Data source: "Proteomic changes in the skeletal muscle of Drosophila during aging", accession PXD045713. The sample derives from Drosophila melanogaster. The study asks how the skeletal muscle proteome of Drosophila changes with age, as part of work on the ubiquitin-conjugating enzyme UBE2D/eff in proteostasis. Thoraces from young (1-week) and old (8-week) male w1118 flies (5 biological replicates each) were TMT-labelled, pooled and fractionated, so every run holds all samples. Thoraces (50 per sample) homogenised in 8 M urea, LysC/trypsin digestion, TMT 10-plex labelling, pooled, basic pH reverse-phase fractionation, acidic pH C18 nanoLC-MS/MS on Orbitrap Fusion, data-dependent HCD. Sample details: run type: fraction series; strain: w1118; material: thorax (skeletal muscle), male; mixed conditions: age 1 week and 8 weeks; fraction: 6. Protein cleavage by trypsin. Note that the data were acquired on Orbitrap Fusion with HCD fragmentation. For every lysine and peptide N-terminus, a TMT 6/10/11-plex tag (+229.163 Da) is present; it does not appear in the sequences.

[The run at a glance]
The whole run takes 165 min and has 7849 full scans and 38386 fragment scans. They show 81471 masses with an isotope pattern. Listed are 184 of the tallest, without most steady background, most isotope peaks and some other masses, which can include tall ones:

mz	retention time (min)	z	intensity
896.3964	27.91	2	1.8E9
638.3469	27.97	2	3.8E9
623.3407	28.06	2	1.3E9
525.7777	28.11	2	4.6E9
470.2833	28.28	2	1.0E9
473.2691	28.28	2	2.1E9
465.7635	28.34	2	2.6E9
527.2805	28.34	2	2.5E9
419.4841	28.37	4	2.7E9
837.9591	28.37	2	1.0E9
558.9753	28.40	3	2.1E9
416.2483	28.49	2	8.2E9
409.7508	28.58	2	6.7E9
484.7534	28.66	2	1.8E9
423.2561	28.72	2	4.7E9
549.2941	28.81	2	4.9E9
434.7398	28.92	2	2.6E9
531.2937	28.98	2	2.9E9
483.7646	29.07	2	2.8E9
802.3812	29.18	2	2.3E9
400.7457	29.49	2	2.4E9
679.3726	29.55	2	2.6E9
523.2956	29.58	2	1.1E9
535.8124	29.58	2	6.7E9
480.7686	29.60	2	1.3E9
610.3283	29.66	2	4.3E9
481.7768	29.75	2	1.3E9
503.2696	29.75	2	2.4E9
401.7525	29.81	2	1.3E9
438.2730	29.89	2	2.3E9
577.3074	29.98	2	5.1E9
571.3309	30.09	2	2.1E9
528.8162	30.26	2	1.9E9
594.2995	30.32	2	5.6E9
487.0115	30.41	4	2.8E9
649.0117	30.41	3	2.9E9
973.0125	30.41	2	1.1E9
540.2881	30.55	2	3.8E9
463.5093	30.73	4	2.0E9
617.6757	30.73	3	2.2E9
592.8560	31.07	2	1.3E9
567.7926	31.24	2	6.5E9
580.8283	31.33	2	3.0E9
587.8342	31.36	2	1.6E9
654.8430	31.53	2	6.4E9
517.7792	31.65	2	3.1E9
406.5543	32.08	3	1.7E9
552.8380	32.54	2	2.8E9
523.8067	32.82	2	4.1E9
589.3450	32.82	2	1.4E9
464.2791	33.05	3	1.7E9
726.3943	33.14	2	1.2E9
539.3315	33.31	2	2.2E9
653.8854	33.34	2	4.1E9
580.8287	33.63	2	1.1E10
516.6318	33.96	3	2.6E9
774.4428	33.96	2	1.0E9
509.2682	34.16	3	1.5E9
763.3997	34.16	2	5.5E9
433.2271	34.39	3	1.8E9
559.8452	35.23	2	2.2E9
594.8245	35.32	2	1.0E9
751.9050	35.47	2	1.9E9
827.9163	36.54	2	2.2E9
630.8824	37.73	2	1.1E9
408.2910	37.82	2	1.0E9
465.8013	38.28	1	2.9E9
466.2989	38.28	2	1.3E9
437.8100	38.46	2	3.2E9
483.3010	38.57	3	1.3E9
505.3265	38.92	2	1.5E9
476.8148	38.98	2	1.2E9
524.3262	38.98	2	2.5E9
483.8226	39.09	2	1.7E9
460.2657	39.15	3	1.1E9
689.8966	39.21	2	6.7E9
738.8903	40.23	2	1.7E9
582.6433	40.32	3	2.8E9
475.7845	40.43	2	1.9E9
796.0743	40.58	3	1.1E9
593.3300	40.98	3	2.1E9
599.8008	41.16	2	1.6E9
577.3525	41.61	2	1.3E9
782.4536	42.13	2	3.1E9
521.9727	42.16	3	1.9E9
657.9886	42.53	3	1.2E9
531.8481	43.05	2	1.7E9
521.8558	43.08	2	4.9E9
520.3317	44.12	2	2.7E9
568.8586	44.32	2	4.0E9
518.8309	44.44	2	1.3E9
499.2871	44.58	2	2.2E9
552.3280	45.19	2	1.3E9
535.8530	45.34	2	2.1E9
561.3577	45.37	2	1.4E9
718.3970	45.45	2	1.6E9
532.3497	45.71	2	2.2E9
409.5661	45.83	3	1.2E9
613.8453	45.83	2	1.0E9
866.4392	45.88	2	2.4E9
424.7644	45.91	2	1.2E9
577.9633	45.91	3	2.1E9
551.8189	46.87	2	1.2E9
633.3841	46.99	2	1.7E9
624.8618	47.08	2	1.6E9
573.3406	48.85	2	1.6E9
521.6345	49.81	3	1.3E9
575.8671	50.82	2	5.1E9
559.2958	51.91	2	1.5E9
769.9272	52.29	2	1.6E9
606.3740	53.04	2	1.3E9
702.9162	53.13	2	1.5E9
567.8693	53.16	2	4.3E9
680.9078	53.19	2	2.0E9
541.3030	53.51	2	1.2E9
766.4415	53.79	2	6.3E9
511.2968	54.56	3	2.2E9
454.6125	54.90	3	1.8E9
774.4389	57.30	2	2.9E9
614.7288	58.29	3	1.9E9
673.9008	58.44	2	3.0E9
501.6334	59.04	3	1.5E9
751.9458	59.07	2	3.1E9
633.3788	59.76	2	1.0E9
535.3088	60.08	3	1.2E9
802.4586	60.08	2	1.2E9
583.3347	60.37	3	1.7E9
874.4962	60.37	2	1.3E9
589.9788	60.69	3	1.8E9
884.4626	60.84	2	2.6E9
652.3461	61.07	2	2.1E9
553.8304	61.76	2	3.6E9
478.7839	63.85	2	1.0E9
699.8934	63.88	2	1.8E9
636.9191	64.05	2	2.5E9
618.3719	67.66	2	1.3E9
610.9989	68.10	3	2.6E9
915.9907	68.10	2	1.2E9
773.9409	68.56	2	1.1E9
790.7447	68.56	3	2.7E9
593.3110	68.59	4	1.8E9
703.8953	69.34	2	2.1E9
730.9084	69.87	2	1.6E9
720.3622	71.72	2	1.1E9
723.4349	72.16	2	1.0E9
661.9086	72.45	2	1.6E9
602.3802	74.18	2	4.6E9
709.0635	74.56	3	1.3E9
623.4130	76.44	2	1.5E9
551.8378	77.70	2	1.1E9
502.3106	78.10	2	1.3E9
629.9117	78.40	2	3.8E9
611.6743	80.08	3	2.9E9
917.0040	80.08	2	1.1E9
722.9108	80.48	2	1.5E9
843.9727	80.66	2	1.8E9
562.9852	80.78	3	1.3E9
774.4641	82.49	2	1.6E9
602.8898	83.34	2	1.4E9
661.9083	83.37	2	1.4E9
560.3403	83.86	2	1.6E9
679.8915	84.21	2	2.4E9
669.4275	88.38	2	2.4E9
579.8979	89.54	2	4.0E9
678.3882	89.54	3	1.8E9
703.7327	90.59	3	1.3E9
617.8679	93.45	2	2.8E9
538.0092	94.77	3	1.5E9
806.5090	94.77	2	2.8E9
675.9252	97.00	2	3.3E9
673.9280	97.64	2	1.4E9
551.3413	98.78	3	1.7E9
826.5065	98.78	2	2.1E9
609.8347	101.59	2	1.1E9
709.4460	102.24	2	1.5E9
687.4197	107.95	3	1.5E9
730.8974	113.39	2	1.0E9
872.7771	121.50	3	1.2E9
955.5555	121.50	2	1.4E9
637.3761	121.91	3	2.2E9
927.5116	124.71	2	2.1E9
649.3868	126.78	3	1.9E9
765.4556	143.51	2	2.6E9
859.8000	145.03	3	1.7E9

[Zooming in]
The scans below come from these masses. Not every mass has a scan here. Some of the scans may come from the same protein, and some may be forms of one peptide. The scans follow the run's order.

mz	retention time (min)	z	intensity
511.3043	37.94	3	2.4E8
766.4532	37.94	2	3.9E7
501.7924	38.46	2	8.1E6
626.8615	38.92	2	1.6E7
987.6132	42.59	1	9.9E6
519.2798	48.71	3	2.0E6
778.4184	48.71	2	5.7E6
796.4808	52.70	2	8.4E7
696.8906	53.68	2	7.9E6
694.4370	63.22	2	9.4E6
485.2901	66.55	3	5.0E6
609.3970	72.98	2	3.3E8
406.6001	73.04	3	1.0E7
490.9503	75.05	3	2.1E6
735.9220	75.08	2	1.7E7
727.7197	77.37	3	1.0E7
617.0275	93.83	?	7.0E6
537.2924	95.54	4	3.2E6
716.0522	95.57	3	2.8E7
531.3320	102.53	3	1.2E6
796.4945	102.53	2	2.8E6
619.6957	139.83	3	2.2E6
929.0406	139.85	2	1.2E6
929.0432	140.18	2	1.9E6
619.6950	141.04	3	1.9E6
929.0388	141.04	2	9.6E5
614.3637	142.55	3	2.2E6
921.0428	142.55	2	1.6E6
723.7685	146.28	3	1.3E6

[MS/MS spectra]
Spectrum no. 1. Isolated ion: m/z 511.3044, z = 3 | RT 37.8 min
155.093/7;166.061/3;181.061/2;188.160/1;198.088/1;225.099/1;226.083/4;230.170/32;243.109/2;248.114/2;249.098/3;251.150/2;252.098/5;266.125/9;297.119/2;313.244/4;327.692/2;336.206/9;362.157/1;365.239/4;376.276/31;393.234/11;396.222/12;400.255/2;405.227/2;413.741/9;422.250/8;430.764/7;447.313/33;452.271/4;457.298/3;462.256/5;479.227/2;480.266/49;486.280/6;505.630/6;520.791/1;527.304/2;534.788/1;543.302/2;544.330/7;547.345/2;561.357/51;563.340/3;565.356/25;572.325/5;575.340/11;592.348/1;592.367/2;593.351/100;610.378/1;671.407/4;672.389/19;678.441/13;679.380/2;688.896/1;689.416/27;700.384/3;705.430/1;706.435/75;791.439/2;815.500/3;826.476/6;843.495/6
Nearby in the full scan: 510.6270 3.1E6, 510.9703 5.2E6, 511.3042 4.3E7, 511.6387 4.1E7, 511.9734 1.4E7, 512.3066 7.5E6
Best candidate: YSLIHQNAK (prob. 0.99)
Protein: Malic enzyme (Men, Q9NIW2)
Annotation: cleaved tag at 230.170 | internal QN at 243.109 | internal IH at 251.150 | internal HQ at 266.125 | a1 at 365.239 | y1 at 376.276 | b1 at 393.234 | y5-NH3^2 at 405.227 | y5^2 at 413.741 | b5^2 at 422.250 | y2 at 447.313 | a2 at 452.271 | b2-H2O at 462.256 | b2 at 480.266 | b6^2 at 486.280 | precursor-NH3^3 at 505.630 | b7-NH3^2 at 534.788 | b7^2 at 543.302 | y3-NH3 at 544.330 | y3 at 561.357 | a3 at 565.356 | b3-H2O at 575.340 | b3 at 593.351 | y4-H2O at 671.407 | y4-NH3 at 672.389 | a4 at 678.441 | y4 at 689.416 | b4 at 706.435 | a5 at 815.500 | y5 at 826.476 | b5 at 843.495

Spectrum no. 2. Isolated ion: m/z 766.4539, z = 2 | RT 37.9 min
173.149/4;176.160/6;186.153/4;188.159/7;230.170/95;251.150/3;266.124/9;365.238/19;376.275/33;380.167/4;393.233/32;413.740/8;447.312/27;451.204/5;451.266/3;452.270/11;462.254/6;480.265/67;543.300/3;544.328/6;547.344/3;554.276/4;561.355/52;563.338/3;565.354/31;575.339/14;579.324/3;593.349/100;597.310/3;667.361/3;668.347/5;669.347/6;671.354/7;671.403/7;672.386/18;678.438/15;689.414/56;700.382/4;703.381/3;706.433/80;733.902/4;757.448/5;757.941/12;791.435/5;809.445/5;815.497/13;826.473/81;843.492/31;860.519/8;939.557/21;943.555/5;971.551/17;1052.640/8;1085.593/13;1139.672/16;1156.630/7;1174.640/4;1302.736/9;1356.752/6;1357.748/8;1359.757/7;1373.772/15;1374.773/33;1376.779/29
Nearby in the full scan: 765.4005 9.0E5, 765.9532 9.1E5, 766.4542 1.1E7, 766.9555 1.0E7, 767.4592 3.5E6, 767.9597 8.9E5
The same neutral mass as scan 1, at another charge and at about the same time. Shared peaks include that scan's b5, b7^2, y1, y2, y3, y4, y5 and y5^2.
Best candidate: YSLIHQNAK (prob. 0.99)
Protein: Malic enzyme (Men, Q9NIW2)
Annotation: cleaved tag at 230.170 | internal IH at 251.150 | internal HQ at 266.124 | a1 at 365.238 | y1 at 376.275 | internal HQN at 380.167 | b1 at 393.233 | y5^2 at 413.740 | y2 at 447.312 | internal HQNA at 451.204 | internal SLIH at 451.266 | a2 at 452.270 | b2-H2O at 462.254 | b2 at 480.265 | b7^2 at 543.300 | y3-NH3 at 544.328 | y3 at 561.355 | a3 at 565.354 | b3-H2O at 575.339 | b3 at 593.349 | y4-H2O at 671.403 | y4-NH3 at 672.386 | a4 at 678.438 | y4 at 689.414 | b4 at 706.433 | precursor-H2O^2 at 757.448 | precursor-NH3^2 at 757.941 | y5-NH3 at 809.445 | a5 at 815.497 | y5 at 826.473 | b5 at 843.492 | y6 at 939.557 | a6 at 943.555 | b6 at 971.551 | y7 at 1052.640 | b7 at 1085.593 | y8 at 1139.672 | b8 at 1156.630

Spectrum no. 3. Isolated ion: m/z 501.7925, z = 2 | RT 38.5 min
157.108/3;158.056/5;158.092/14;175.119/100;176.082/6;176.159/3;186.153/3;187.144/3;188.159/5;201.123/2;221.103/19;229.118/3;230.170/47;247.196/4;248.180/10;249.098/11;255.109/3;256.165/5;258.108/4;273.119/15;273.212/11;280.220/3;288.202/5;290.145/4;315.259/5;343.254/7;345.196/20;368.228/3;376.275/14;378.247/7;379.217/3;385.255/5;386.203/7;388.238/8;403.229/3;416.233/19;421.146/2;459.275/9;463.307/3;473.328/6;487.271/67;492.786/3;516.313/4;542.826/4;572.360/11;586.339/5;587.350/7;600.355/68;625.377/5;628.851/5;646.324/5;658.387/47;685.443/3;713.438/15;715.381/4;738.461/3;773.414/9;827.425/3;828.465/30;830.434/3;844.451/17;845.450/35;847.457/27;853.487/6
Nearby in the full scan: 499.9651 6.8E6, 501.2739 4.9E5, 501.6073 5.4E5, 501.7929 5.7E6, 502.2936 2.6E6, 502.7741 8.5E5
Best candidate: DAALLDR (prob. 0.99)
Protein: Signal recognition particle receptor subunit alpha homolog (SrpRalpha, Q9U5L1)
Annotation: y1-H2O at 157.108 | y1-NH3 at 158.092 | y1 at 175.119 | internal LD-CO at 201.123 | internal LD at 229.118 | cleaved tag at 230.170 | internal AAL at 256.165 | y2-NH3 at 273.119 | y2 at 290.145 | b1 at 345.196 | y3-NH3 at 386.203 | a2 at 388.238 | y3 at 403.229 | b2 at 416.233 | a3 at 459.275 | b3 at 487.271 | precursor-H2O^2 at 492.786 | y4 at 516.313 | a4 at 572.360 | y5 at 587.350 | b4 at 600.355 | y6 at 658.387 | a5 at 685.443 | b5 at 713.438 | b6 at 828.465

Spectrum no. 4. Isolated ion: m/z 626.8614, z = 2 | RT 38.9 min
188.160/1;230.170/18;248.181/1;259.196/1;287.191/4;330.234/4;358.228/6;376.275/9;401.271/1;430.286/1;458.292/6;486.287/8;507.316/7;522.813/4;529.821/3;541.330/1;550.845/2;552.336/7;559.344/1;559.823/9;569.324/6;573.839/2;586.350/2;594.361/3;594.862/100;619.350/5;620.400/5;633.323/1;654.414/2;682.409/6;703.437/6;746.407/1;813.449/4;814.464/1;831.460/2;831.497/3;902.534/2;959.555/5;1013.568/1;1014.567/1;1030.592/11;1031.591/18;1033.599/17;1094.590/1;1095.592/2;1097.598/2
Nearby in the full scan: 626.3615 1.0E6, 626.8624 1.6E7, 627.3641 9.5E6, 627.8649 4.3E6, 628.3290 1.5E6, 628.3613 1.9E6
Best candidate: GAQM[Oxidation]LMK (prob. 0.99)
Protein: V-type proton ATPase subunit D 1 (Vha36-1, Q9V7D2)
Annotation: cleaved tag at 230.170 | a1 at 259.196 | b1 at 287.191 | a2 at 330.234 | b2 at 358.228 | y1 at 376.275 | a3 at 458.292 | b3 at 486.287 | y2 at 507.316 | b4-CH4SO at 569.324 | precursor-CH4SO^2 at 594.862 | y3 at 620.400 | b4 at 633.323 | b5-CH4SO at 682.409 | y4-CH4SO at 703.437 | b5 at 746.407 | b6-CH4SO at 813.449 | y5-CH4SO at 831.497 | y6-CH4SO at 902.534

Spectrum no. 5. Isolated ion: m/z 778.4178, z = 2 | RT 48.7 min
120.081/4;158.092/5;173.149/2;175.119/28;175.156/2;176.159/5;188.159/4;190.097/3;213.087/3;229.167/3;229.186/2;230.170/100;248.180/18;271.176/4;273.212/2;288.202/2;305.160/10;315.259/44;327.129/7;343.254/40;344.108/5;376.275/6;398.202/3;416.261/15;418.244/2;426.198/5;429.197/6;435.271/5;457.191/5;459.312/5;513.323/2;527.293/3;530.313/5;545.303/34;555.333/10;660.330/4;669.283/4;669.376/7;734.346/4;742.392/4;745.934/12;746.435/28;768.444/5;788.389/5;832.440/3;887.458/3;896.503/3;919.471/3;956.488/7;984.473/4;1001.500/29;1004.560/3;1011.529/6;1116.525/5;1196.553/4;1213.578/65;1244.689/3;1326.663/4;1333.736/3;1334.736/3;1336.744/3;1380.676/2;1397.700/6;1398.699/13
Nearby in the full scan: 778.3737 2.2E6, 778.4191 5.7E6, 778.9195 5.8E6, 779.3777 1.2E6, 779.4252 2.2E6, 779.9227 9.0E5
Best candidate: IPDNVQDEGALR (prob. 0.99)
Protein: Protein ecdysoneless (ecd, Q9W032)
Annotation: y1-NH3 at 158.092 | y1 at 175.119 | internal PD at 213.087 | cleaved tag at 230.170 | y2-NH3 at 271.176 | y2 at 288.202 | a1 at 315.259 | internal PDN at 327.129 | b1 at 343.254 | y4 at 416.261 | internal PDNV at 426.198 | y5-H2O at 527.293 | y5 at 545.303 | b3 at 555.333 | y6 at 660.330 | internal PDNVQD at 669.283 | b4 at 669.376 | b5 at 768.444 | y7 at 788.389 | y8 at 887.458 | b6 at 896.503 | y9-NH3 at 984.473 | y9 at 1001.500 | b7 at 1011.529 | y10 at 1116.525 | y11-NH3 at 1196.553 | y11 at 1213.578

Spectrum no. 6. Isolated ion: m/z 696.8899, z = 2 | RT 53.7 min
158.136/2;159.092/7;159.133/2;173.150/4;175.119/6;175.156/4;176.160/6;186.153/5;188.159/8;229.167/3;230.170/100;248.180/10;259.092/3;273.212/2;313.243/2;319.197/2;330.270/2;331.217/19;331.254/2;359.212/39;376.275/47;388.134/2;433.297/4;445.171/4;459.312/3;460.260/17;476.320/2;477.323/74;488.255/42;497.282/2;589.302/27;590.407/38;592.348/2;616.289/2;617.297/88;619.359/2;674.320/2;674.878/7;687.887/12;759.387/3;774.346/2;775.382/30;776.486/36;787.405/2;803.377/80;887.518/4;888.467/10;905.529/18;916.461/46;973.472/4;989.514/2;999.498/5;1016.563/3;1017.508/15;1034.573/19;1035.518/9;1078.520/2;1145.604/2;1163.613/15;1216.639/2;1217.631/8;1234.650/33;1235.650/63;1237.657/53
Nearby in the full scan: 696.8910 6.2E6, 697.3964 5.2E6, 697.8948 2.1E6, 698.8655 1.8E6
Best candidate: EEEWITK (prob. 0.99)
Protein: Chascon, isoform D (chas, X2JE77)
Annotation: imm W at 159.092 | cleaved tag at 230.170 | internal EE at 259.092 | a1 at 331.217 | b1 at 359.212 | y1 at 376.275 | internal EEW at 445.171 | y2-H2O at 459.312 | a2 at 460.260 | y2 at 477.323 | b2 at 488.255 | a3 at 589.302 | y3 at 590.407 | b3 at 617.297 | precursor-H2O^2 at 687.887 | a4 at 775.382 | y4 at 776.486 | b4 at 803.377 | y5-H2O at 887.518 | a5 at 888.467 | y5 at 905.529 | b5 at 916.461 | a6 at 989.514 | b6-H2O at 999.498 | y6-H2O at 1016.563 | b6 at 1017.508 | y6 at 1034.573

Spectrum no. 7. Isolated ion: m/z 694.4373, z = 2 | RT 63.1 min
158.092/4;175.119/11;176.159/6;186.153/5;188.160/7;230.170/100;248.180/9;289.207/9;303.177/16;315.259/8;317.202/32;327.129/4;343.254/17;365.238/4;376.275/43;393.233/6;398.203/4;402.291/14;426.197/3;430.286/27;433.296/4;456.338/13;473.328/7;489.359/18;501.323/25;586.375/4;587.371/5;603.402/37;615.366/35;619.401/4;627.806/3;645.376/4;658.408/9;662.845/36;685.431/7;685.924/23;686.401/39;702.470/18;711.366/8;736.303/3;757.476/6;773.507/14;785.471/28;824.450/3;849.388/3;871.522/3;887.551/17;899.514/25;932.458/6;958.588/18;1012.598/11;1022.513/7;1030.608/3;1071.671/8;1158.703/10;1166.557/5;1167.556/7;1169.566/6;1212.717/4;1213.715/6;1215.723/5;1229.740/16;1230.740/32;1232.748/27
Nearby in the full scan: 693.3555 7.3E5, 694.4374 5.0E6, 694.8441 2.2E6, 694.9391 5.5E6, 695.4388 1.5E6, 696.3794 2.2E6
Best candidate: SLANAVNLK (prob. 0.99)
Protein: Drongo, isoform F (drongo, E1JHR0)
Annotation: cleaved tag at 230.170 | a1 at 289.207 | b1 at 317.202 | y1 at 376.275 | a2 at 402.291 | b2 at 430.286 | a3 at 473.328 | y2 at 489.359 | b3 at 501.323 | y3-NH3 at 586.375 | a4 at 587.371 | y3 at 603.402 | b4 at 615.366 | a5 at 658.408 | precursor-H2O^2 at 685.431 | precursor-NH3^2 at 685.924 | b5 at 686.401 | y4 at 702.470 | a6 at 757.476 | y5 at 773.507 | b6 at 785.471 | a7 at 871.522 | y6 at 887.551 | b7 at 899.514 | y7 at 958.588 | b8 at 1012.598 | y8 at 1071.671

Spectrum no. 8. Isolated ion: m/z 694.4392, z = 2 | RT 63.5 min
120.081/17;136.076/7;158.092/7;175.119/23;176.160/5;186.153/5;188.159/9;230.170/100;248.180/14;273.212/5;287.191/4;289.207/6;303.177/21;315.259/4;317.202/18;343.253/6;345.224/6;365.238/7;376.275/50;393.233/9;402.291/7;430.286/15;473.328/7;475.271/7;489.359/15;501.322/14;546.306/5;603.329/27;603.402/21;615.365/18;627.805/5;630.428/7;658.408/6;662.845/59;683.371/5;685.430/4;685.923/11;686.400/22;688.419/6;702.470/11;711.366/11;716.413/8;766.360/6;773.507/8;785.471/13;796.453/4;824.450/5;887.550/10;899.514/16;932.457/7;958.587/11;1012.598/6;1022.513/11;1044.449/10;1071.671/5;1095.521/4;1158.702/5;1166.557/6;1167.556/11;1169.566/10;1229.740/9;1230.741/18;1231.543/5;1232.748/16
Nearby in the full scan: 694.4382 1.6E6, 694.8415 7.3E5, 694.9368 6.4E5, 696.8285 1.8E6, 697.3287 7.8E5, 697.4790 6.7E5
Same precursor as scan 7 and at about the same time. Shared peaks include scan 7's y1, y2, y3, y4, y5, y6, y7 and y8.
Best candidate: SLANAVNLK (prob. 0.99)
Protein: Drongo, isoform F (drongo, E1JHR0)
Annotation: cleaved tag at 230.170 | a1 at 289.207 | b1 at 317.202 | y1 at 376.275 | a2 at 402.291 | b2 at 430.286 | a3 at 473.328 | y2 at 489.359 | b3 at 501.322 | y3 at 603.402 | b4 at 615.365 | a5 at 658.408 | precursor-H2O^2 at 685.430 | precursor-NH3^2 at 685.923 | b5 at 686.400 | y4 at 702.470 | y5 at 773.507 | b6 at 785.471 | y6 at 887.550 | b7 at 899.514 | y7 at 958.587 | b8 at 1012.598 | y8 at 1071.671

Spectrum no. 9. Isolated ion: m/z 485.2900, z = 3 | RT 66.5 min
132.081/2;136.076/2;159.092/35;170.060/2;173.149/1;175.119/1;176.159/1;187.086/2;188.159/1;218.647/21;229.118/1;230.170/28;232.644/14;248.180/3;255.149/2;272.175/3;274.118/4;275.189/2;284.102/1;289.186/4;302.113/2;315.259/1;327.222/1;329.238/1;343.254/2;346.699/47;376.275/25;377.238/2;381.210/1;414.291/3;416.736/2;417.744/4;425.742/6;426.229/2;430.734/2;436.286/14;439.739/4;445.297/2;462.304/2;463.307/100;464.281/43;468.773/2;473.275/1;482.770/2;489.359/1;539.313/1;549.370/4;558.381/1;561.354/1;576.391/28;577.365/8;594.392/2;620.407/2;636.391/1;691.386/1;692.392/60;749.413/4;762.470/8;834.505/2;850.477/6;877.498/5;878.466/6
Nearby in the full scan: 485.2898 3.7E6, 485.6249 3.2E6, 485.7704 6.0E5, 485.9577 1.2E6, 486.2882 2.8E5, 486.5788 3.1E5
Best candidate: PHLDWISK (prob. 0.90)
Annotation: imm W at 159.092 | internal LD at 229.118 | cleaved tag at 230.170 | b2^2 at 232.644 | internal DW-CO at 274.118 | b3^2 at 289.186 | internal DW at 302.113 | b1 at 327.222 | b4^2 at 346.699 | y1 at 376.275 | b5-H2O^2 at 430.734 | a2 at 436.286 | b5^2 at 439.739 | y2-H2O at 445.297 | y2 at 463.307 | b2 at 464.281 | a3 at 549.370 | y3-H2O at 558.381 | y3 at 576.391 | b3 at 577.365 | b4 at 692.392 | y4 at 762.470 | a5 at 850.477 | y5 at 877.498 | b5 at 878.466

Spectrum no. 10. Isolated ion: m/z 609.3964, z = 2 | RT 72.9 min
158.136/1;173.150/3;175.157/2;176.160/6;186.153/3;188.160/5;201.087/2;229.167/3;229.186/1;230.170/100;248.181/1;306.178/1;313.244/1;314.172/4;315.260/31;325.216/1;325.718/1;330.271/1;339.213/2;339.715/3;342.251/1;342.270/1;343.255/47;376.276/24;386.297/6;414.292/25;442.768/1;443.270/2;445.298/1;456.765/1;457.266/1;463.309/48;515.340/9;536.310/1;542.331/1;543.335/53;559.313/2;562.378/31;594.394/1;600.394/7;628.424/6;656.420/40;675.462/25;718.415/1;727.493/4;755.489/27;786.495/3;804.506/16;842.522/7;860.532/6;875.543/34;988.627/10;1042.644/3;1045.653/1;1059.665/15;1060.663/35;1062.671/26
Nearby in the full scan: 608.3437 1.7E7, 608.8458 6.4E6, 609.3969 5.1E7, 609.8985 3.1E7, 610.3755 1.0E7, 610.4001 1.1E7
Best candidate: LAELVSK (prob. 0.99)
Protein: Malic enzyme (Men, Q9NIW2)
Annotation: internal AE at 201.087 | cleaved tag at 230.170 | internal AEL at 314.172 | a1 at 315.260 | b1 at 343.255 | y1 at 376.276 | a2 at 386.297 | b2 at 414.292 | y2-H2O at 445.298 | y2 at 463.309 | a3 at 515.340 | b3 at 543.335 | y3 at 562.378 | precursor-H2O^2 at 600.394 | a4 at 628.424 | b4 at 656.420 | y4 at 675.462 | a5 at 727.493 | b5 at 755.489 | y5-H2O at 786.495 | y5 at 804.506 | b6 at 842.522 | y6 at 875.543

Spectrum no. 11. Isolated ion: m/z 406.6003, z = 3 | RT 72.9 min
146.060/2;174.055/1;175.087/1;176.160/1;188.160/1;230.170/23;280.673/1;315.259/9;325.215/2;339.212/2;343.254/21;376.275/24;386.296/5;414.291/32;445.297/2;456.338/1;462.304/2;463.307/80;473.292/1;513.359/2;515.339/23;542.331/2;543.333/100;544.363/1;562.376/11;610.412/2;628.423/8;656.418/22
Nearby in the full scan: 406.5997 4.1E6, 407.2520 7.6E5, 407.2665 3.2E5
Same neutral mass as scan 10, in a different charge state and at about the same time. Recurring here: scan 10's b1, b2, b3, b4, y1, y2 and y3.
Best candidate: LAELVSK (prob. 0.98)
Protein: Malic enzyme (Men, Q9NIW2)
Annotation: cleaved tag at 230.170 | a1 at 315.259 | b1 at 343.254 | y1 at 376.275 | a2 at 386.296 | b2 at 414.291 | y2-H2O at 445.297 | y2 at 463.307 | a3 at 515.339 | b3 at 543.333 | y3-H2O at 544.363 | y3 at 562.376 | a4 at 628.423 | b4 at 656.418

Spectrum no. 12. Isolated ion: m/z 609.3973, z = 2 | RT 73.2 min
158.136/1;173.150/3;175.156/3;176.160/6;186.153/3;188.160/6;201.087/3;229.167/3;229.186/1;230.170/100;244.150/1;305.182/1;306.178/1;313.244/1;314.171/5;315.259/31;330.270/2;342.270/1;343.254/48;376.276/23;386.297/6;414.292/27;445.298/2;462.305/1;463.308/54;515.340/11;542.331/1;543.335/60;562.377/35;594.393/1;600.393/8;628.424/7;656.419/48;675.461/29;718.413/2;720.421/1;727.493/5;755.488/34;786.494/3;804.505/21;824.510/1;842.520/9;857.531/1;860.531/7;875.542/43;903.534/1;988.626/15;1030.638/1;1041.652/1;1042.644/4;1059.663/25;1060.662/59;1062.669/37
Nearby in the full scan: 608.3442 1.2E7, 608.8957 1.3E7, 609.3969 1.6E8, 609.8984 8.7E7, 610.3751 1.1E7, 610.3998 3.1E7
Same neutral mass as scan 11, at another charge and at about the same time. The peaks in common include that scan's b1, b2, b3, b4, y1, y2 and y3.
Best candidate: LAELVSK (prob. 0.99)
Protein: Malic enzyme (Men, Q9NIW2)
Annotation: internal AE at 201.087 | cleaved tag at 230.170 | internal AEL at 314.171 | a1 at 315.259 | b1 at 343.254 | y1 at 376.276 | a2 at 386.297 | b2 at 414.292 | y2-H2O at 445.298 | y2 at 463.308 | a3 at 515.340 | b3 at 543.335 | y3 at 562.377 | precursor-H2O^2 at 600.393 | a4 at 628.424 | b4 at 656.419 | y4 at 675.461 | a5 at 727.493 | b5 at 755.488 | y5-H2O at 786.494 | y5 at 804.505 | b6-H2O at 824.510 | b6 at 842.520 | y6-H2O at 857.531 | y6 at 875.542

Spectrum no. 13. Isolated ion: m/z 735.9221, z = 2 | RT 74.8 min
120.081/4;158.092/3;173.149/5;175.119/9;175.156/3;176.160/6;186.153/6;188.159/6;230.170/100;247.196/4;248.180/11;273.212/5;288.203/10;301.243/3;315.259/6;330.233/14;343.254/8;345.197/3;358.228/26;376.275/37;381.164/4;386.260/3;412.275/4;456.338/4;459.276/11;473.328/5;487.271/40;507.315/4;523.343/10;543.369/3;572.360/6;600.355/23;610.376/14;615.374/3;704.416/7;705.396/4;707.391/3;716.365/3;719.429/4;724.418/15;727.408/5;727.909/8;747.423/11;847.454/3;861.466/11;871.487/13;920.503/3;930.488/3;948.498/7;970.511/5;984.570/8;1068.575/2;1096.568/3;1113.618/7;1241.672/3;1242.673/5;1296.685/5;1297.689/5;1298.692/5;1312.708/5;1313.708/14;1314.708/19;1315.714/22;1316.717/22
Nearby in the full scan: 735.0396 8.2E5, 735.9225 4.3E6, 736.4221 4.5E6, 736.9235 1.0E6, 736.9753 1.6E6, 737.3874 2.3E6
Best candidate: QELFNSFK (prob. 0.99)
Protein: Epoxide hydrolase (Jheh3, A0A023SGM0)
Annotation: imm F at 120.081 | cleaved tag at 230.170 | a1 at 330.233 | b1 at 358.228 | y1 at 376.275 | a2 at 459.276 | b2 at 487.271 | y2 at 523.343 | a3 at 572.360 | b3 at 600.355 | y3 at 610.376 | y4-NH3 at 707.391 | a4 at 719.429 | y4 at 724.418 | precursor-NH3^2 at 727.408 | precursor-NH3^2 isotope at 727.909 | b4 at 747.423 | b5 at 861.466 | y5 at 871.487 | a6 at 920.503 | b6-H2O at 930.488 | b6 at 948.498 | y6 at 984.570 | y7 at 1113.618

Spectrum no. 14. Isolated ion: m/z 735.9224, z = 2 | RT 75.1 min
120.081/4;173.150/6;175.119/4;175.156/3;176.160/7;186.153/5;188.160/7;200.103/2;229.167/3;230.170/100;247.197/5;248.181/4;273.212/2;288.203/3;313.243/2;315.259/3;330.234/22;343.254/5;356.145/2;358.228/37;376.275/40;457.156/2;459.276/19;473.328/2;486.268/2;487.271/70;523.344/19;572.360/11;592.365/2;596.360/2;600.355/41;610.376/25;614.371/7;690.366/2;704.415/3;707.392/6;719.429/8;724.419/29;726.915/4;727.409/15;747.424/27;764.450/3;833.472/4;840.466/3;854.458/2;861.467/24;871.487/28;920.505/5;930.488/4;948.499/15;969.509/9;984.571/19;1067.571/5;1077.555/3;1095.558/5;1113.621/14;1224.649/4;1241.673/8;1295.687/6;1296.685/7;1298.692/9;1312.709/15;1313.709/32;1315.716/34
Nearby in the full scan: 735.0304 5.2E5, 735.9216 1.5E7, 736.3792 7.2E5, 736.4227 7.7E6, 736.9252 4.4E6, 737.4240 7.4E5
The same precursor as scan 13 and at about the same time. The peaks in common include scan 13's b6, y1, y2, y3, y4, y5, y6 and y7.
Best candidate: QELFNSFK (prob. 0.99)
Protein: Epoxide hydrolase (Jheh3, A0A023SGM0)
Annotation: imm F at 120.081 | cleaved tag at 230.170 | a1 at 330.234 | b1 at 358.228 | y1 at 376.275 | a2 at 459.276 | b2 at 487.271 | y2 at 523.344 | a3 at 572.360 | y3-H2O at 592.365 | b3 at 600.355 | y3 at 610.376 | y4-NH3 at 707.392 | a4 at 719.429 | y4 at 724.419 | precursor-H2O^2 at 726.915 | precursor-NH3^2 at 727.409 | b4 at 747.424 | a5 at 833.472 | y5-NH3 at 854.458 | b5 at 861.467 | y5 at 871.487 | a6 at 920.505 | b6-H2O at 930.488 | b6 at 948.499 | y6 at 984.571 | a7 at 1067.571 | b7-H2O at 1077.555 | b7 at 1095.558 | y7 at 1113.621

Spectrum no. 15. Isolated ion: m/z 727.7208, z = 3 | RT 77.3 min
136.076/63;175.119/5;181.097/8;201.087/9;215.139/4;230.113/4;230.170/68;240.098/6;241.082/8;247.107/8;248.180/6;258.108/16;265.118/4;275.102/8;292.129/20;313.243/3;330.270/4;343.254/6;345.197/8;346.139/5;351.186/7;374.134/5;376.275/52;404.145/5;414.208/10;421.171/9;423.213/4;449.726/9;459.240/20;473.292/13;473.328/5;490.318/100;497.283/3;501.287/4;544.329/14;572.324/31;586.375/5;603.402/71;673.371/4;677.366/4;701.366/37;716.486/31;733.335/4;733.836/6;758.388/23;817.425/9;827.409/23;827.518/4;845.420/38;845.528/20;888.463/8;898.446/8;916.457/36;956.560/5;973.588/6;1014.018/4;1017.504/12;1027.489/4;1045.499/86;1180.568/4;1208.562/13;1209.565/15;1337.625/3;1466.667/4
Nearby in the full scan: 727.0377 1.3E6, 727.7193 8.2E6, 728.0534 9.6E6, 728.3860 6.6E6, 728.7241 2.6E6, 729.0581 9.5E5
Best candidate: DNIEGSAEYQELLNK (prob. 0.99)
Protein: Protein ecdysoneless (ecd, Q9W032)
Annotation: imm Y at 136.076 | internal AE at 201.087 | internal QE-CO at 230.113 | cleaved tag at 230.170 | internal QE-H2O at 240.098 | internal QE at 258.108 | internal YQ at 292.129 | b1 at 345.197 | y1 at 376.275 | internal EYQ at 421.171 | b2 at 459.240 | y2-NH3 at 473.292 | y2 at 490.318 | a3 at 544.329 | b3 at 572.324 | y3-NH3 at 586.375 | y3 at 603.402 | a4 at 673.371 | b4 at 701.366 | y4 at 716.486 | b5 at 758.388 | a6 at 817.425 | b6-H2O at 827.409 | y5-H2O at 827.518 | b6 at 845.420 | y5 at 845.528 | a7 at 888.463 | b7-H2O at 898.446 | b7 at 916.457 | y6-NH3 at 956.560 | y6 at 973.588 | a8 at 1017.504 | b8-H2O at 1027.489 | b8 at 1045.499 | a9 at 1180.568 | b9 at 1208.562 | b9 isotope at 1209.565

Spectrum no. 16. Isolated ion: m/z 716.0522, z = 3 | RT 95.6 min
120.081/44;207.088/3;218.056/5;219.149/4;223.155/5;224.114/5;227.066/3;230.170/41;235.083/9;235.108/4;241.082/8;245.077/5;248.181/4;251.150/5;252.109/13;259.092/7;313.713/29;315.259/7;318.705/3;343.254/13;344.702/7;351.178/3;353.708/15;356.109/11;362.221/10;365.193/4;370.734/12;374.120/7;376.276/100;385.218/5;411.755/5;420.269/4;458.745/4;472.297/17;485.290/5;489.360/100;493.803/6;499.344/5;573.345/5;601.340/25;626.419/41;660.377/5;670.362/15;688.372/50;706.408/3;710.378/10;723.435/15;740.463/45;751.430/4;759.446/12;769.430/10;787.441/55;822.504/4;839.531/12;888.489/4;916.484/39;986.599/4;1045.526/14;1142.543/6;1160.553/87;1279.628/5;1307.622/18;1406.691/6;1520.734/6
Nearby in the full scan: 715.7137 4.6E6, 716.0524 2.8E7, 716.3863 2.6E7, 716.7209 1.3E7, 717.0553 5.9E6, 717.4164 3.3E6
Best candidate: LEESVEEDFVNHLK (prob. 0.99)
Protein: RH07106p (Dmel\CG3061, Q9VFP0)
Annotation: imm F at 120.081 | internal HL-CO at 223.155 | internal NH-CO at 224.114 | internal ED-H2O at 227.066 | cleaved tag at 230.170 | internal EE-H2O at 241.082 | internal ED at 245.077 | internal HL at 251.150 | internal NH at 252.109 | internal EE at 259.092 | y3^2 at 313.713 | a1 at 315.259 | b1 at 343.254 | internal VNH at 351.178 | internal EED-H2O at 356.109 | y4-NH3^2 at 362.221 | internal NHL at 365.193 | y4^2 at 370.734 | internal EED at 374.120 | y1 at 376.276 | y5-NH3^2 at 411.755 | y5^2 at 420.269 | b2 at 472.297 | y6-NH3^2 at 485.290 | y2 at 489.360 | y6^2 at 493.803 | a3 at 573.345 | b3 at 601.340 | y3 at 626.419 | a4 at 660.377 | b4-H2O at 670.362 | b4 at 688.372 | precursor-NH3^3 at 710.378 | y4-NH3 at 723.435 | y4 at 740.463 | a5 at 759.446 | b5-H2O at 769.430 | b5 at 787.441 | y5-NH3 at 822.504 | y5 at 839.531 | a6 at 888.489 | b6 at 916.484 | y6 at 986.599 | b7 at 1045.526 | b8-H2O at 1142.543 | b8 at 1160.553 | a9 at 1279.628 | b9 at 1307.622 | b10 at 1406.691 | b11 at 1520.734

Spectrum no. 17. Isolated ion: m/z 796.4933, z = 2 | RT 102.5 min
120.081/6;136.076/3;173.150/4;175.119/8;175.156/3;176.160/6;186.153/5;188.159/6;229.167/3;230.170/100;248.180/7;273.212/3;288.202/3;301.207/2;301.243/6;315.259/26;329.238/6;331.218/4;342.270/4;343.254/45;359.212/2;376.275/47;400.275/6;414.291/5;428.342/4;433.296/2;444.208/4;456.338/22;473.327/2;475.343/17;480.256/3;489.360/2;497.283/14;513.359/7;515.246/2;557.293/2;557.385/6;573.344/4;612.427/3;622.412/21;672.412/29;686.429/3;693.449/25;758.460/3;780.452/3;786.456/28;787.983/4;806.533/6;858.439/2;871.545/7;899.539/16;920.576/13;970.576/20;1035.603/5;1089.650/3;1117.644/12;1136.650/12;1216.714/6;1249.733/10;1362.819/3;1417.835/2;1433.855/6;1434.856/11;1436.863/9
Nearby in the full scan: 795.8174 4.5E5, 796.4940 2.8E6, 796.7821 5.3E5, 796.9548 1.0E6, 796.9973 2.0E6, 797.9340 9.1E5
Best candidate: IITDNIAFVK (prob. 0.99)
Protein: Nucleolar protein 58 (nop5, Q9VM69)
Annotation: imm F at 120.081 | cleaved tag at 230.170 | a1 at 315.259 | b1 at 343.254 | y1 at 376.275 | a2 at 428.342 | internal ITDN at 444.208 | b2 at 456.338 | y2 at 475.343 | b3 at 557.385 | y3 at 622.412 | b4 at 672.412 | y4 at 693.449 | a5 at 758.460 | b5 at 786.456 | precursor-NH3^2 at 787.983 | y5 at 806.533 | a6 at 871.545 | b6 at 899.539 | y6 at 920.576 | b7 at 970.576 | y7 at 1035.603 | a8 at 1089.650 | b8 at 1117.644 | y8 at 1136.650 | b9 at 1216.714 | y9 at 1249.733

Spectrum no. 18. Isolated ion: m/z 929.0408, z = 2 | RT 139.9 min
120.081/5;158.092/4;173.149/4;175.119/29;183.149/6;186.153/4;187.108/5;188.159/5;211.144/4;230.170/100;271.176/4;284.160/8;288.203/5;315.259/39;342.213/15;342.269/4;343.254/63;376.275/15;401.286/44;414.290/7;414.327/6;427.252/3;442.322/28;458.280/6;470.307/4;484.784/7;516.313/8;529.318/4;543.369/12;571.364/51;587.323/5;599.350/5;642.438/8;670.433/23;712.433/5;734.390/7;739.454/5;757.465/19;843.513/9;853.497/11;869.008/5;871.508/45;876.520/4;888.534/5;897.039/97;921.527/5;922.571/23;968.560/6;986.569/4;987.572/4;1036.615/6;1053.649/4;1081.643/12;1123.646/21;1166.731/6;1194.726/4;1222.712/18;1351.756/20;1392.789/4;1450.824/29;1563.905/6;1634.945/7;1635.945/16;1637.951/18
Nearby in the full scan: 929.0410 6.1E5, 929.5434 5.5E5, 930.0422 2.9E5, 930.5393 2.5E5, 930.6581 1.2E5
Best candidate: IVEVSNPIIM[Oxidation]DLLR (prob. 0.99)
Protein: Lon protease homolog, mitochondrial (Lon, Q7KUT2)
Annotation: y1-NH3 at 158.092 | y1 at 175.119 | internal PI-CO at 183.149 | internal VS at 187.108 | internal PI at 211.144 | cleaved tag at 230.170 | y2-NH3 at 271.176 | y2 at 288.203 | a1 at 315.259 | b1 at 343.254 | y3 at 401.286 | a2 at 414.327 | b2 at 442.322 | y8-H2O^2 at 484.784 | y4 at 516.313 | a3 at 543.369 | b3 at 571.364 | y5-CH4SO at 599.350 | a4 at 642.438 | b4 at 670.433 | y6-CH4SO at 712.433 | b5-H2O at 739.454 | b5 at 757.465 | a6 at 843.513 | b6-H2O at 853.497 | b6 at 871.508 | precursor-CH4SO^2 at 897.039 | y8-CH4SO at 922.571 | b7 at 968.560 | y8 at 986.569 | y8 isotope at 987.572 | y9-CH4SO at 1036.615 | a8 at 1053.649 | b8 at 1081.643 | y10-CH4SO at 1123.646 | a9 at 1166.731 | b9 at 1194.726 | y11-CH4SO at 1222.712 | y12-CH4SO at 1351.756 | b11-CH4SO at 1392.789 | y13-CH4SO at 1450.824

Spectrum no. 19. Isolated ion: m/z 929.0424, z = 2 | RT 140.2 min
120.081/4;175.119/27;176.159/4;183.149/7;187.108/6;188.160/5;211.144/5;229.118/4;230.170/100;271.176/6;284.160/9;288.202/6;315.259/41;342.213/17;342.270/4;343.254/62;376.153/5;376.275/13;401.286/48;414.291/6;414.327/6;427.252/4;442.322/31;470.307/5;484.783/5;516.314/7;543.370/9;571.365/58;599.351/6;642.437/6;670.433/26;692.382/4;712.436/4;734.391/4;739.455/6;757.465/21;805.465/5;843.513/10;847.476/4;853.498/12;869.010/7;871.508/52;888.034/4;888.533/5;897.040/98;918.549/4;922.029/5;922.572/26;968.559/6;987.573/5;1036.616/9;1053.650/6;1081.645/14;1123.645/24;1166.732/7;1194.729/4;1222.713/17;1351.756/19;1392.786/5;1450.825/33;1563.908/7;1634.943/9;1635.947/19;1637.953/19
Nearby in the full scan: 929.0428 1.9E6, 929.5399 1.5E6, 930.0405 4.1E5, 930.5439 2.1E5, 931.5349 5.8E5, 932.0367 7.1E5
Same precursor as scan 18 and at about the same time. Recurring here: that scan's b6, b7, b8, b9, y1, y2, y3 and y4.
Best candidate: IVEVSNPIIM[Oxidation]DLLR (prob. 0.99)
Protein: Lon protease homolog, mitochondrial (Lon, Q7KUT2)
Annotation: y1 at 175.119 | internal PI-CO at 183.149 | internal VS at 187.108 | internal PI at 211.144 | internal VE at 229.118 | cleaved tag at 230.170 | y2-NH3 at 271.176 | y2 at 288.202 | a1 at 315.259 | b1 at 343.254 | internal IM[Oxidation]D at 376.153 | y3 at 401.286 | a2 at 414.327 | b2 at 442.322 | y8-H2O^2 at 484.783 | y4 at 516.314 | a3 at 543.370 | b3 at 571.365 | y5-CH4SO at 599.351 | a4 at 642.437 | b4 at 670.433 | y6-CH4SO at 712.436 | b5-H2O at 739.455 | b5 at 757.465 | a6 at 843.513 | b6-H2O at 853.498 | b6 at 871.508 | precursor-CH4SO^2 at 897.040 | y8-CH4SO at 922.572 | b7 at 968.559 | y9-CH4SO at 1036.616 | a8 at 1053.650 | b8 at 1081.645 | y10-CH4SO at 1123.645 | a9 at 1166.732 | b9 at 1194.729 | y11-CH4SO at 1222.713 | y12-CH4SO at 1351.756 | b11-CH4SO at 1392.786 | y13-CH4SO at 1450.825

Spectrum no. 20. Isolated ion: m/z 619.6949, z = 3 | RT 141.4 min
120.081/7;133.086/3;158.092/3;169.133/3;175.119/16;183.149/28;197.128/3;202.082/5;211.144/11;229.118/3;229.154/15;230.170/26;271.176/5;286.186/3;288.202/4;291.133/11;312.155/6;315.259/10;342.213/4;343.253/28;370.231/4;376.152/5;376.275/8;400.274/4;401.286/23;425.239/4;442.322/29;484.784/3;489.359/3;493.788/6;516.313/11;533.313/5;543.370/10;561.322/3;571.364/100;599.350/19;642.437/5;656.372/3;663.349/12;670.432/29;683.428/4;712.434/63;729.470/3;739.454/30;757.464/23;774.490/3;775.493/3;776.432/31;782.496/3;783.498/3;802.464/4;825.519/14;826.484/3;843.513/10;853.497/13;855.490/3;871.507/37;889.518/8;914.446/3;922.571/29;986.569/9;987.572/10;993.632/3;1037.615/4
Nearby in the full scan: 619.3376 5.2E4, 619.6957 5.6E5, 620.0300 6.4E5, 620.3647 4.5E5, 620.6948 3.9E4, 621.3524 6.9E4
Same neutral mass as scan 18, at another charge. Shared peaks include scan 18's b4, b5, b6, y1, y2, y3, y4 and y8.
Best candidate: IVEVSNPIIM[Oxidation]DLLR (prob. 0.99)
Protein: Lon protease homolog, mitochondrial (Lon, Q7KUT2)
Annotation: y1-NH3 at 158.092 | y1 at 175.119 | internal PI-CO at 183.149 | internal SN at 202.082 | internal PI at 211.144 | internal VE at 229.118 | cleaved tag at 230.170 | y2-NH3 at 271.176 | y2 at 288.202 | a1 at 315.259 | b1 at 343.253 | internal IM[Oxidation]D at 376.152 | y3 at 401.286 | b2 at 442.322 | y8-H2O^2 at 484.784 | y8^2 at 493.788 | y4 at 516.313 | a3 at 543.370 | b3 at 571.364 | y5-CH4SO at 599.350 | a4 at 642.437 | y5 at 663.349 | b4 at 670.432 | y6-CH4SO at 712.434 | a5 at 729.470 | b5-H2O at 739.454 | b5 at 757.464 | y6 at 776.432 | y7-CH4SO at 825.519 | a6 at 843.513 | b6-H2O at 853.497 | b6 at 871.507 | y7 at 889.518 | y8-CH4SO at 922.571 | y8 at 986.569 | y8 isotope at 987.572

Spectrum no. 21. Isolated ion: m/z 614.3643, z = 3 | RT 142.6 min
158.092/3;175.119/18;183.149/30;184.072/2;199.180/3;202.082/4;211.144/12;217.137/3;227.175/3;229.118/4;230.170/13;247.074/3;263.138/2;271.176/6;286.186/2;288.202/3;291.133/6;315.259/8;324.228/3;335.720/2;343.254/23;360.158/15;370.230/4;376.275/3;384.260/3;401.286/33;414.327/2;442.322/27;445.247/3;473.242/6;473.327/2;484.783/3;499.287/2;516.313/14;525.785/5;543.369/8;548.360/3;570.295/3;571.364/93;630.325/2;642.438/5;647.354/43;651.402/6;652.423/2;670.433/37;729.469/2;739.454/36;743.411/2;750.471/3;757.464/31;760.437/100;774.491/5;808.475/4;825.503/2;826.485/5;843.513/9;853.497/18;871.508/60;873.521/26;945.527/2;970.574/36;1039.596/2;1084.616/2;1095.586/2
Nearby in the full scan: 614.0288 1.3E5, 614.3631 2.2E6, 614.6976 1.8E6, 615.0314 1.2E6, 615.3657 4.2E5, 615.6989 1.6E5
Relative to scan 20, this peptide measures about 15.99 Da lighter. The peaks in common include scan 20's b3, b4, b5, b6, y1, y2, y3 and y4. Moved by the same mass: that scan's y5 to 647.354, y6 to 760.437, y7 to 873.521, y8 to 970.574.
Best candidate: IVEVSNPIIMDLLR (prob. 0.99)
Protein: Lon protease homolog, mitochondrial (Lon, Q7KUT2)
Annotation: y1-NH3 at 158.092 | y1 at 175.119 | internal PI-CO at 183.149 | internal SN-H2O at 184.072 | internal II-CO at 199.180 | internal SN at 202.082 | internal PI at 211.144 | internal II at 227.175 | internal VE at 229.118 | cleaved tag at 230.170 | internal MD at 247.074 | y2-NH3 at 271.176 | y2 at 288.202 | a1 at 315.259 | internal PII at 324.228 | b1 at 343.254 | internal IMD at 360.158 | y3-NH3 at 384.260 | y3 at 401.286 | a2 at 414.327 | b2 at 442.322 | internal IIMD at 473.242 | y4-NH3 at 499.287 | y4 at 516.313 | a3 at 543.369 | internal PIIMD at 570.295 | b3 at 571.364 | y5-NH3 at 630.325 | a4 at 642.438 | y5 at 647.354 | b4-H2O at 652.423 | b4 at 670.433 | a5 at 729.469 | b5-H2O at 739.454 | y6-NH3 at 743.411 | b5 at 757.464 | y6 at 760.437 | a6 at 843.513 | b6-H2O at 853.497 | b6 at 871.508 | y7 at 873.521 | y8 at 970.574 | y9 at 1084.616

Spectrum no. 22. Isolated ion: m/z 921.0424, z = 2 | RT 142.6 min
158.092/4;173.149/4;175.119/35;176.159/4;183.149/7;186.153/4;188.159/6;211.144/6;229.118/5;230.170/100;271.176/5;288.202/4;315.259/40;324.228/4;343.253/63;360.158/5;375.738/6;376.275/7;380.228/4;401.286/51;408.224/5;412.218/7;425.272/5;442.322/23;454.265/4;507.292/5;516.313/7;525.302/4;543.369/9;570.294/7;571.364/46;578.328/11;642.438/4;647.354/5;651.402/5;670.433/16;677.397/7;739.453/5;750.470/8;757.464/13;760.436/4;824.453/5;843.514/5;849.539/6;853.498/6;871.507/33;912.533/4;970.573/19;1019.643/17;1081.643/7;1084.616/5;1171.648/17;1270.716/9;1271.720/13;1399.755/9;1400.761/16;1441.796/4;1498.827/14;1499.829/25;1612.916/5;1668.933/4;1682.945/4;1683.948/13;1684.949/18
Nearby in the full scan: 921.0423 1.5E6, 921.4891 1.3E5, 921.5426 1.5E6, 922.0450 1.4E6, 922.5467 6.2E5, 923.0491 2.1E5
Same neutral mass as scan 21, at another charge and at about the same time. Shared peaks include that scan's y1, y2, y3, y4, y5, y6, y8 and y9.
Best candidate: IVEVSNPIIMDLLR (prob. 0.99)
Protein: Lon protease homolog, mitochondrial (Lon, Q7KUT2)
Annotation: y1-NH3 at 158.092 | y1 at 175.119 | internal PI-CO at 183.149 | internal PI at 211.144 | internal VE at 229.118 | cleaved tag at 230.170 | y2-NH3 at 271.176 | y2 at 288.202 | a1 at 315.259 | internal PII at 324.228 | b1 at 343.253 | internal IMD at 360.158 | y3 at 401.286 | internal SNPI at 412.218 | b2 at 442.322 | y4 at 516.313 | a3 at 543.369 | internal PIIMD at 570.294 | b3 at 571.364 | a4 at 642.438 | y5 at 647.354 | b4 at 670.433 | b5-H2O at 739.453 | b5 at 757.464 | y6 at 760.436 | a6 at 843.514 | b6-H2O at 853.498 | b6 at 871.507 | precursor-NH3^2 at 912.533 | y8 at 970.573 | b8 at 1081.643 | y9 at 1084.616 | y10 at 1171.648 | y11 at 1270.716 | y11 isotope at 1271.720 | y12 at 1399.755 | y12 isotope at 1400.761 | y13 at 1498.827 | y13 isotope at 1499.829

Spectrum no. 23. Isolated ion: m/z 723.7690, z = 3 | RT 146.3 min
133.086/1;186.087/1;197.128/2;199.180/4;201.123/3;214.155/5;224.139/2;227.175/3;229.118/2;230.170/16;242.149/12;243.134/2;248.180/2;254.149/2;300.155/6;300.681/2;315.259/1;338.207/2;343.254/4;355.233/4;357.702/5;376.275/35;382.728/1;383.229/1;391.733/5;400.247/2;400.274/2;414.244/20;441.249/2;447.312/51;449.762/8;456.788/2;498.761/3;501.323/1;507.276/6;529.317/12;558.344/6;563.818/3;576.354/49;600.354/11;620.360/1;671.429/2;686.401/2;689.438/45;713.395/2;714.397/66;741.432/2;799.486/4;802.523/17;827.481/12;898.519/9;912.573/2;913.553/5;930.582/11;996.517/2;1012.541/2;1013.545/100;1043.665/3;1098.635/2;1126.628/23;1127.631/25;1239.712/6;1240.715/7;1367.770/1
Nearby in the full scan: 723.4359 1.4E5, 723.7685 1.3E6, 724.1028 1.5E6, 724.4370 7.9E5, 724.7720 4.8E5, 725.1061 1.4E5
Best candidate: LGEANIADIIQLLEAK (prob. 0.99)
Protein: LD47970p (anon-WO0172774.58, Q9VTZ7)
Annotation: internal AN at 186.087 | internal II-CO at 199.180 | internal DI-CO at 201.123 | internal IQ-CO at 214.155 | internal II at 227.175 | internal DI at 229.118 | cleaved tag at 230.170 | internal IQ at 242.149 | internal LE at 243.134 | internal IAD at 300.155 | a1 at 315.259 | b1 at 343.254 | internal IIQ at 355.233 | y1 at 376.275 | b2 at 400.274 | y2 at 447.312 | y6-H2O^2 at 456.788 | a3 at 501.323 | b3 at 529.317 | y3-H2O at 558.344 | y3 at 576.354 | b4 at 600.354 | y4-H2O at 671.429 | a5 at 686.401 | y4 at 689.438 | b5 at 714.397 | a6 at 799.486 | y5 at 802.523 | b6 at 827.481 | b7 at 898.519 | y6-H2O at 912.573 | y6-NH3 at 913.553 | y6 at 930.582 | b8-NH3 at 996.517 | b8 at 1013.545 | y7 at 1043.665 | a9 at 1098.635 | b9 at 1126.628 | b9 isotope at 1127.631 | b10 at 1239.712 | b10 isotope at 1240.715 | b11 at 1367.770

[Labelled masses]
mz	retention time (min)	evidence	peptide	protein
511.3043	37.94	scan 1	YSLIHQNAK	Men
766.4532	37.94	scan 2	YSLIHQNAK	Men
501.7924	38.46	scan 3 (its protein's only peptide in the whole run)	DAALLDR	SrpRalpha (rests on one peptide)
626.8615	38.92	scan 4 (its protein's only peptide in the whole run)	GAQM[Oxidation]LMK	Vha36-1 (rests on one peptide)
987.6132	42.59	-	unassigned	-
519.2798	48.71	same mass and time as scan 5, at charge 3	IPDNVQDEGALR	ecd
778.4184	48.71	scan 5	IPDNVQDEGALR	ecd
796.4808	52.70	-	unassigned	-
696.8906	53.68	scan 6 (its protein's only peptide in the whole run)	EEEWITK	chas (rests on one peptide)
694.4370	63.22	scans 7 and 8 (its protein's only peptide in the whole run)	SLANAVNLK	drongo (rests on one peptide)
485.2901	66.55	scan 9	PHLDWISK	-
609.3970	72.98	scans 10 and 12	LAELVSK	Men
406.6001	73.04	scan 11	LAELVSK	Men
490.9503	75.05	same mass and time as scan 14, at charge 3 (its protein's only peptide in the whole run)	QELFNSFK	Jheh3 (rests on one peptide)
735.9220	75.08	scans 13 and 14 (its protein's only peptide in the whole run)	QELFNSFK	Jheh3 (rests on one peptide)
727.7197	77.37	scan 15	DNIEGSAEYQELLNK	ecd
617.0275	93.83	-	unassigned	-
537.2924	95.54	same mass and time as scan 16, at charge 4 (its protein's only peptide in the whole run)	LEESVEEDFVNHLK	RH07106p (Q9VFP0) (rests on one peptide)
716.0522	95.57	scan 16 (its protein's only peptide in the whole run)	LEESVEEDFVNHLK	RH07106p (Q9VFP0) (rests on one peptide)
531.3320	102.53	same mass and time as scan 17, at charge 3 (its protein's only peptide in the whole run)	IITDNIAFVK	nop5 (rests on one peptide)
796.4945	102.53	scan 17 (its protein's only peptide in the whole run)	IITDNIAFVK	nop5 (rests on one peptide)
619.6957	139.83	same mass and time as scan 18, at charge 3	IVEVSNPIIM[Oxidation]DLLR	Lon
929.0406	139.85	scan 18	IVEVSNPIIM[Oxidation]DLLR	Lon
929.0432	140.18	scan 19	IVEVSNPIIM[Oxidation]DLLR	Lon
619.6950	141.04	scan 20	IVEVSNPIIM[Oxidation]DLLR	Lon
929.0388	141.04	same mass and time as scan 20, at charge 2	IVEVSNPIIM[Oxidation]DLLR	Lon
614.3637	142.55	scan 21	IVEVSNPIIMDLLR	Lon
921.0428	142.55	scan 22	IVEVSNPIIMDLLR	Lon
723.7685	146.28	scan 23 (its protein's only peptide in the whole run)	LGEANIADIIQLLEAK	LD47970p (Q9VTZ7) (rests on one peptide)

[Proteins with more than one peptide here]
- Scans 1, 2, 10, 11 and 12: 2 peptides of Malic enzyme (Men, Q9NIW2). These scans cover residues 316-324 and 689-695 of its 763 residues.
- Scans 5 and 15: 2 peptides of Protein ecdysoneless (ecd, Q9W032). These scans cover residues 26-37 and 368-382 of its 684 residues.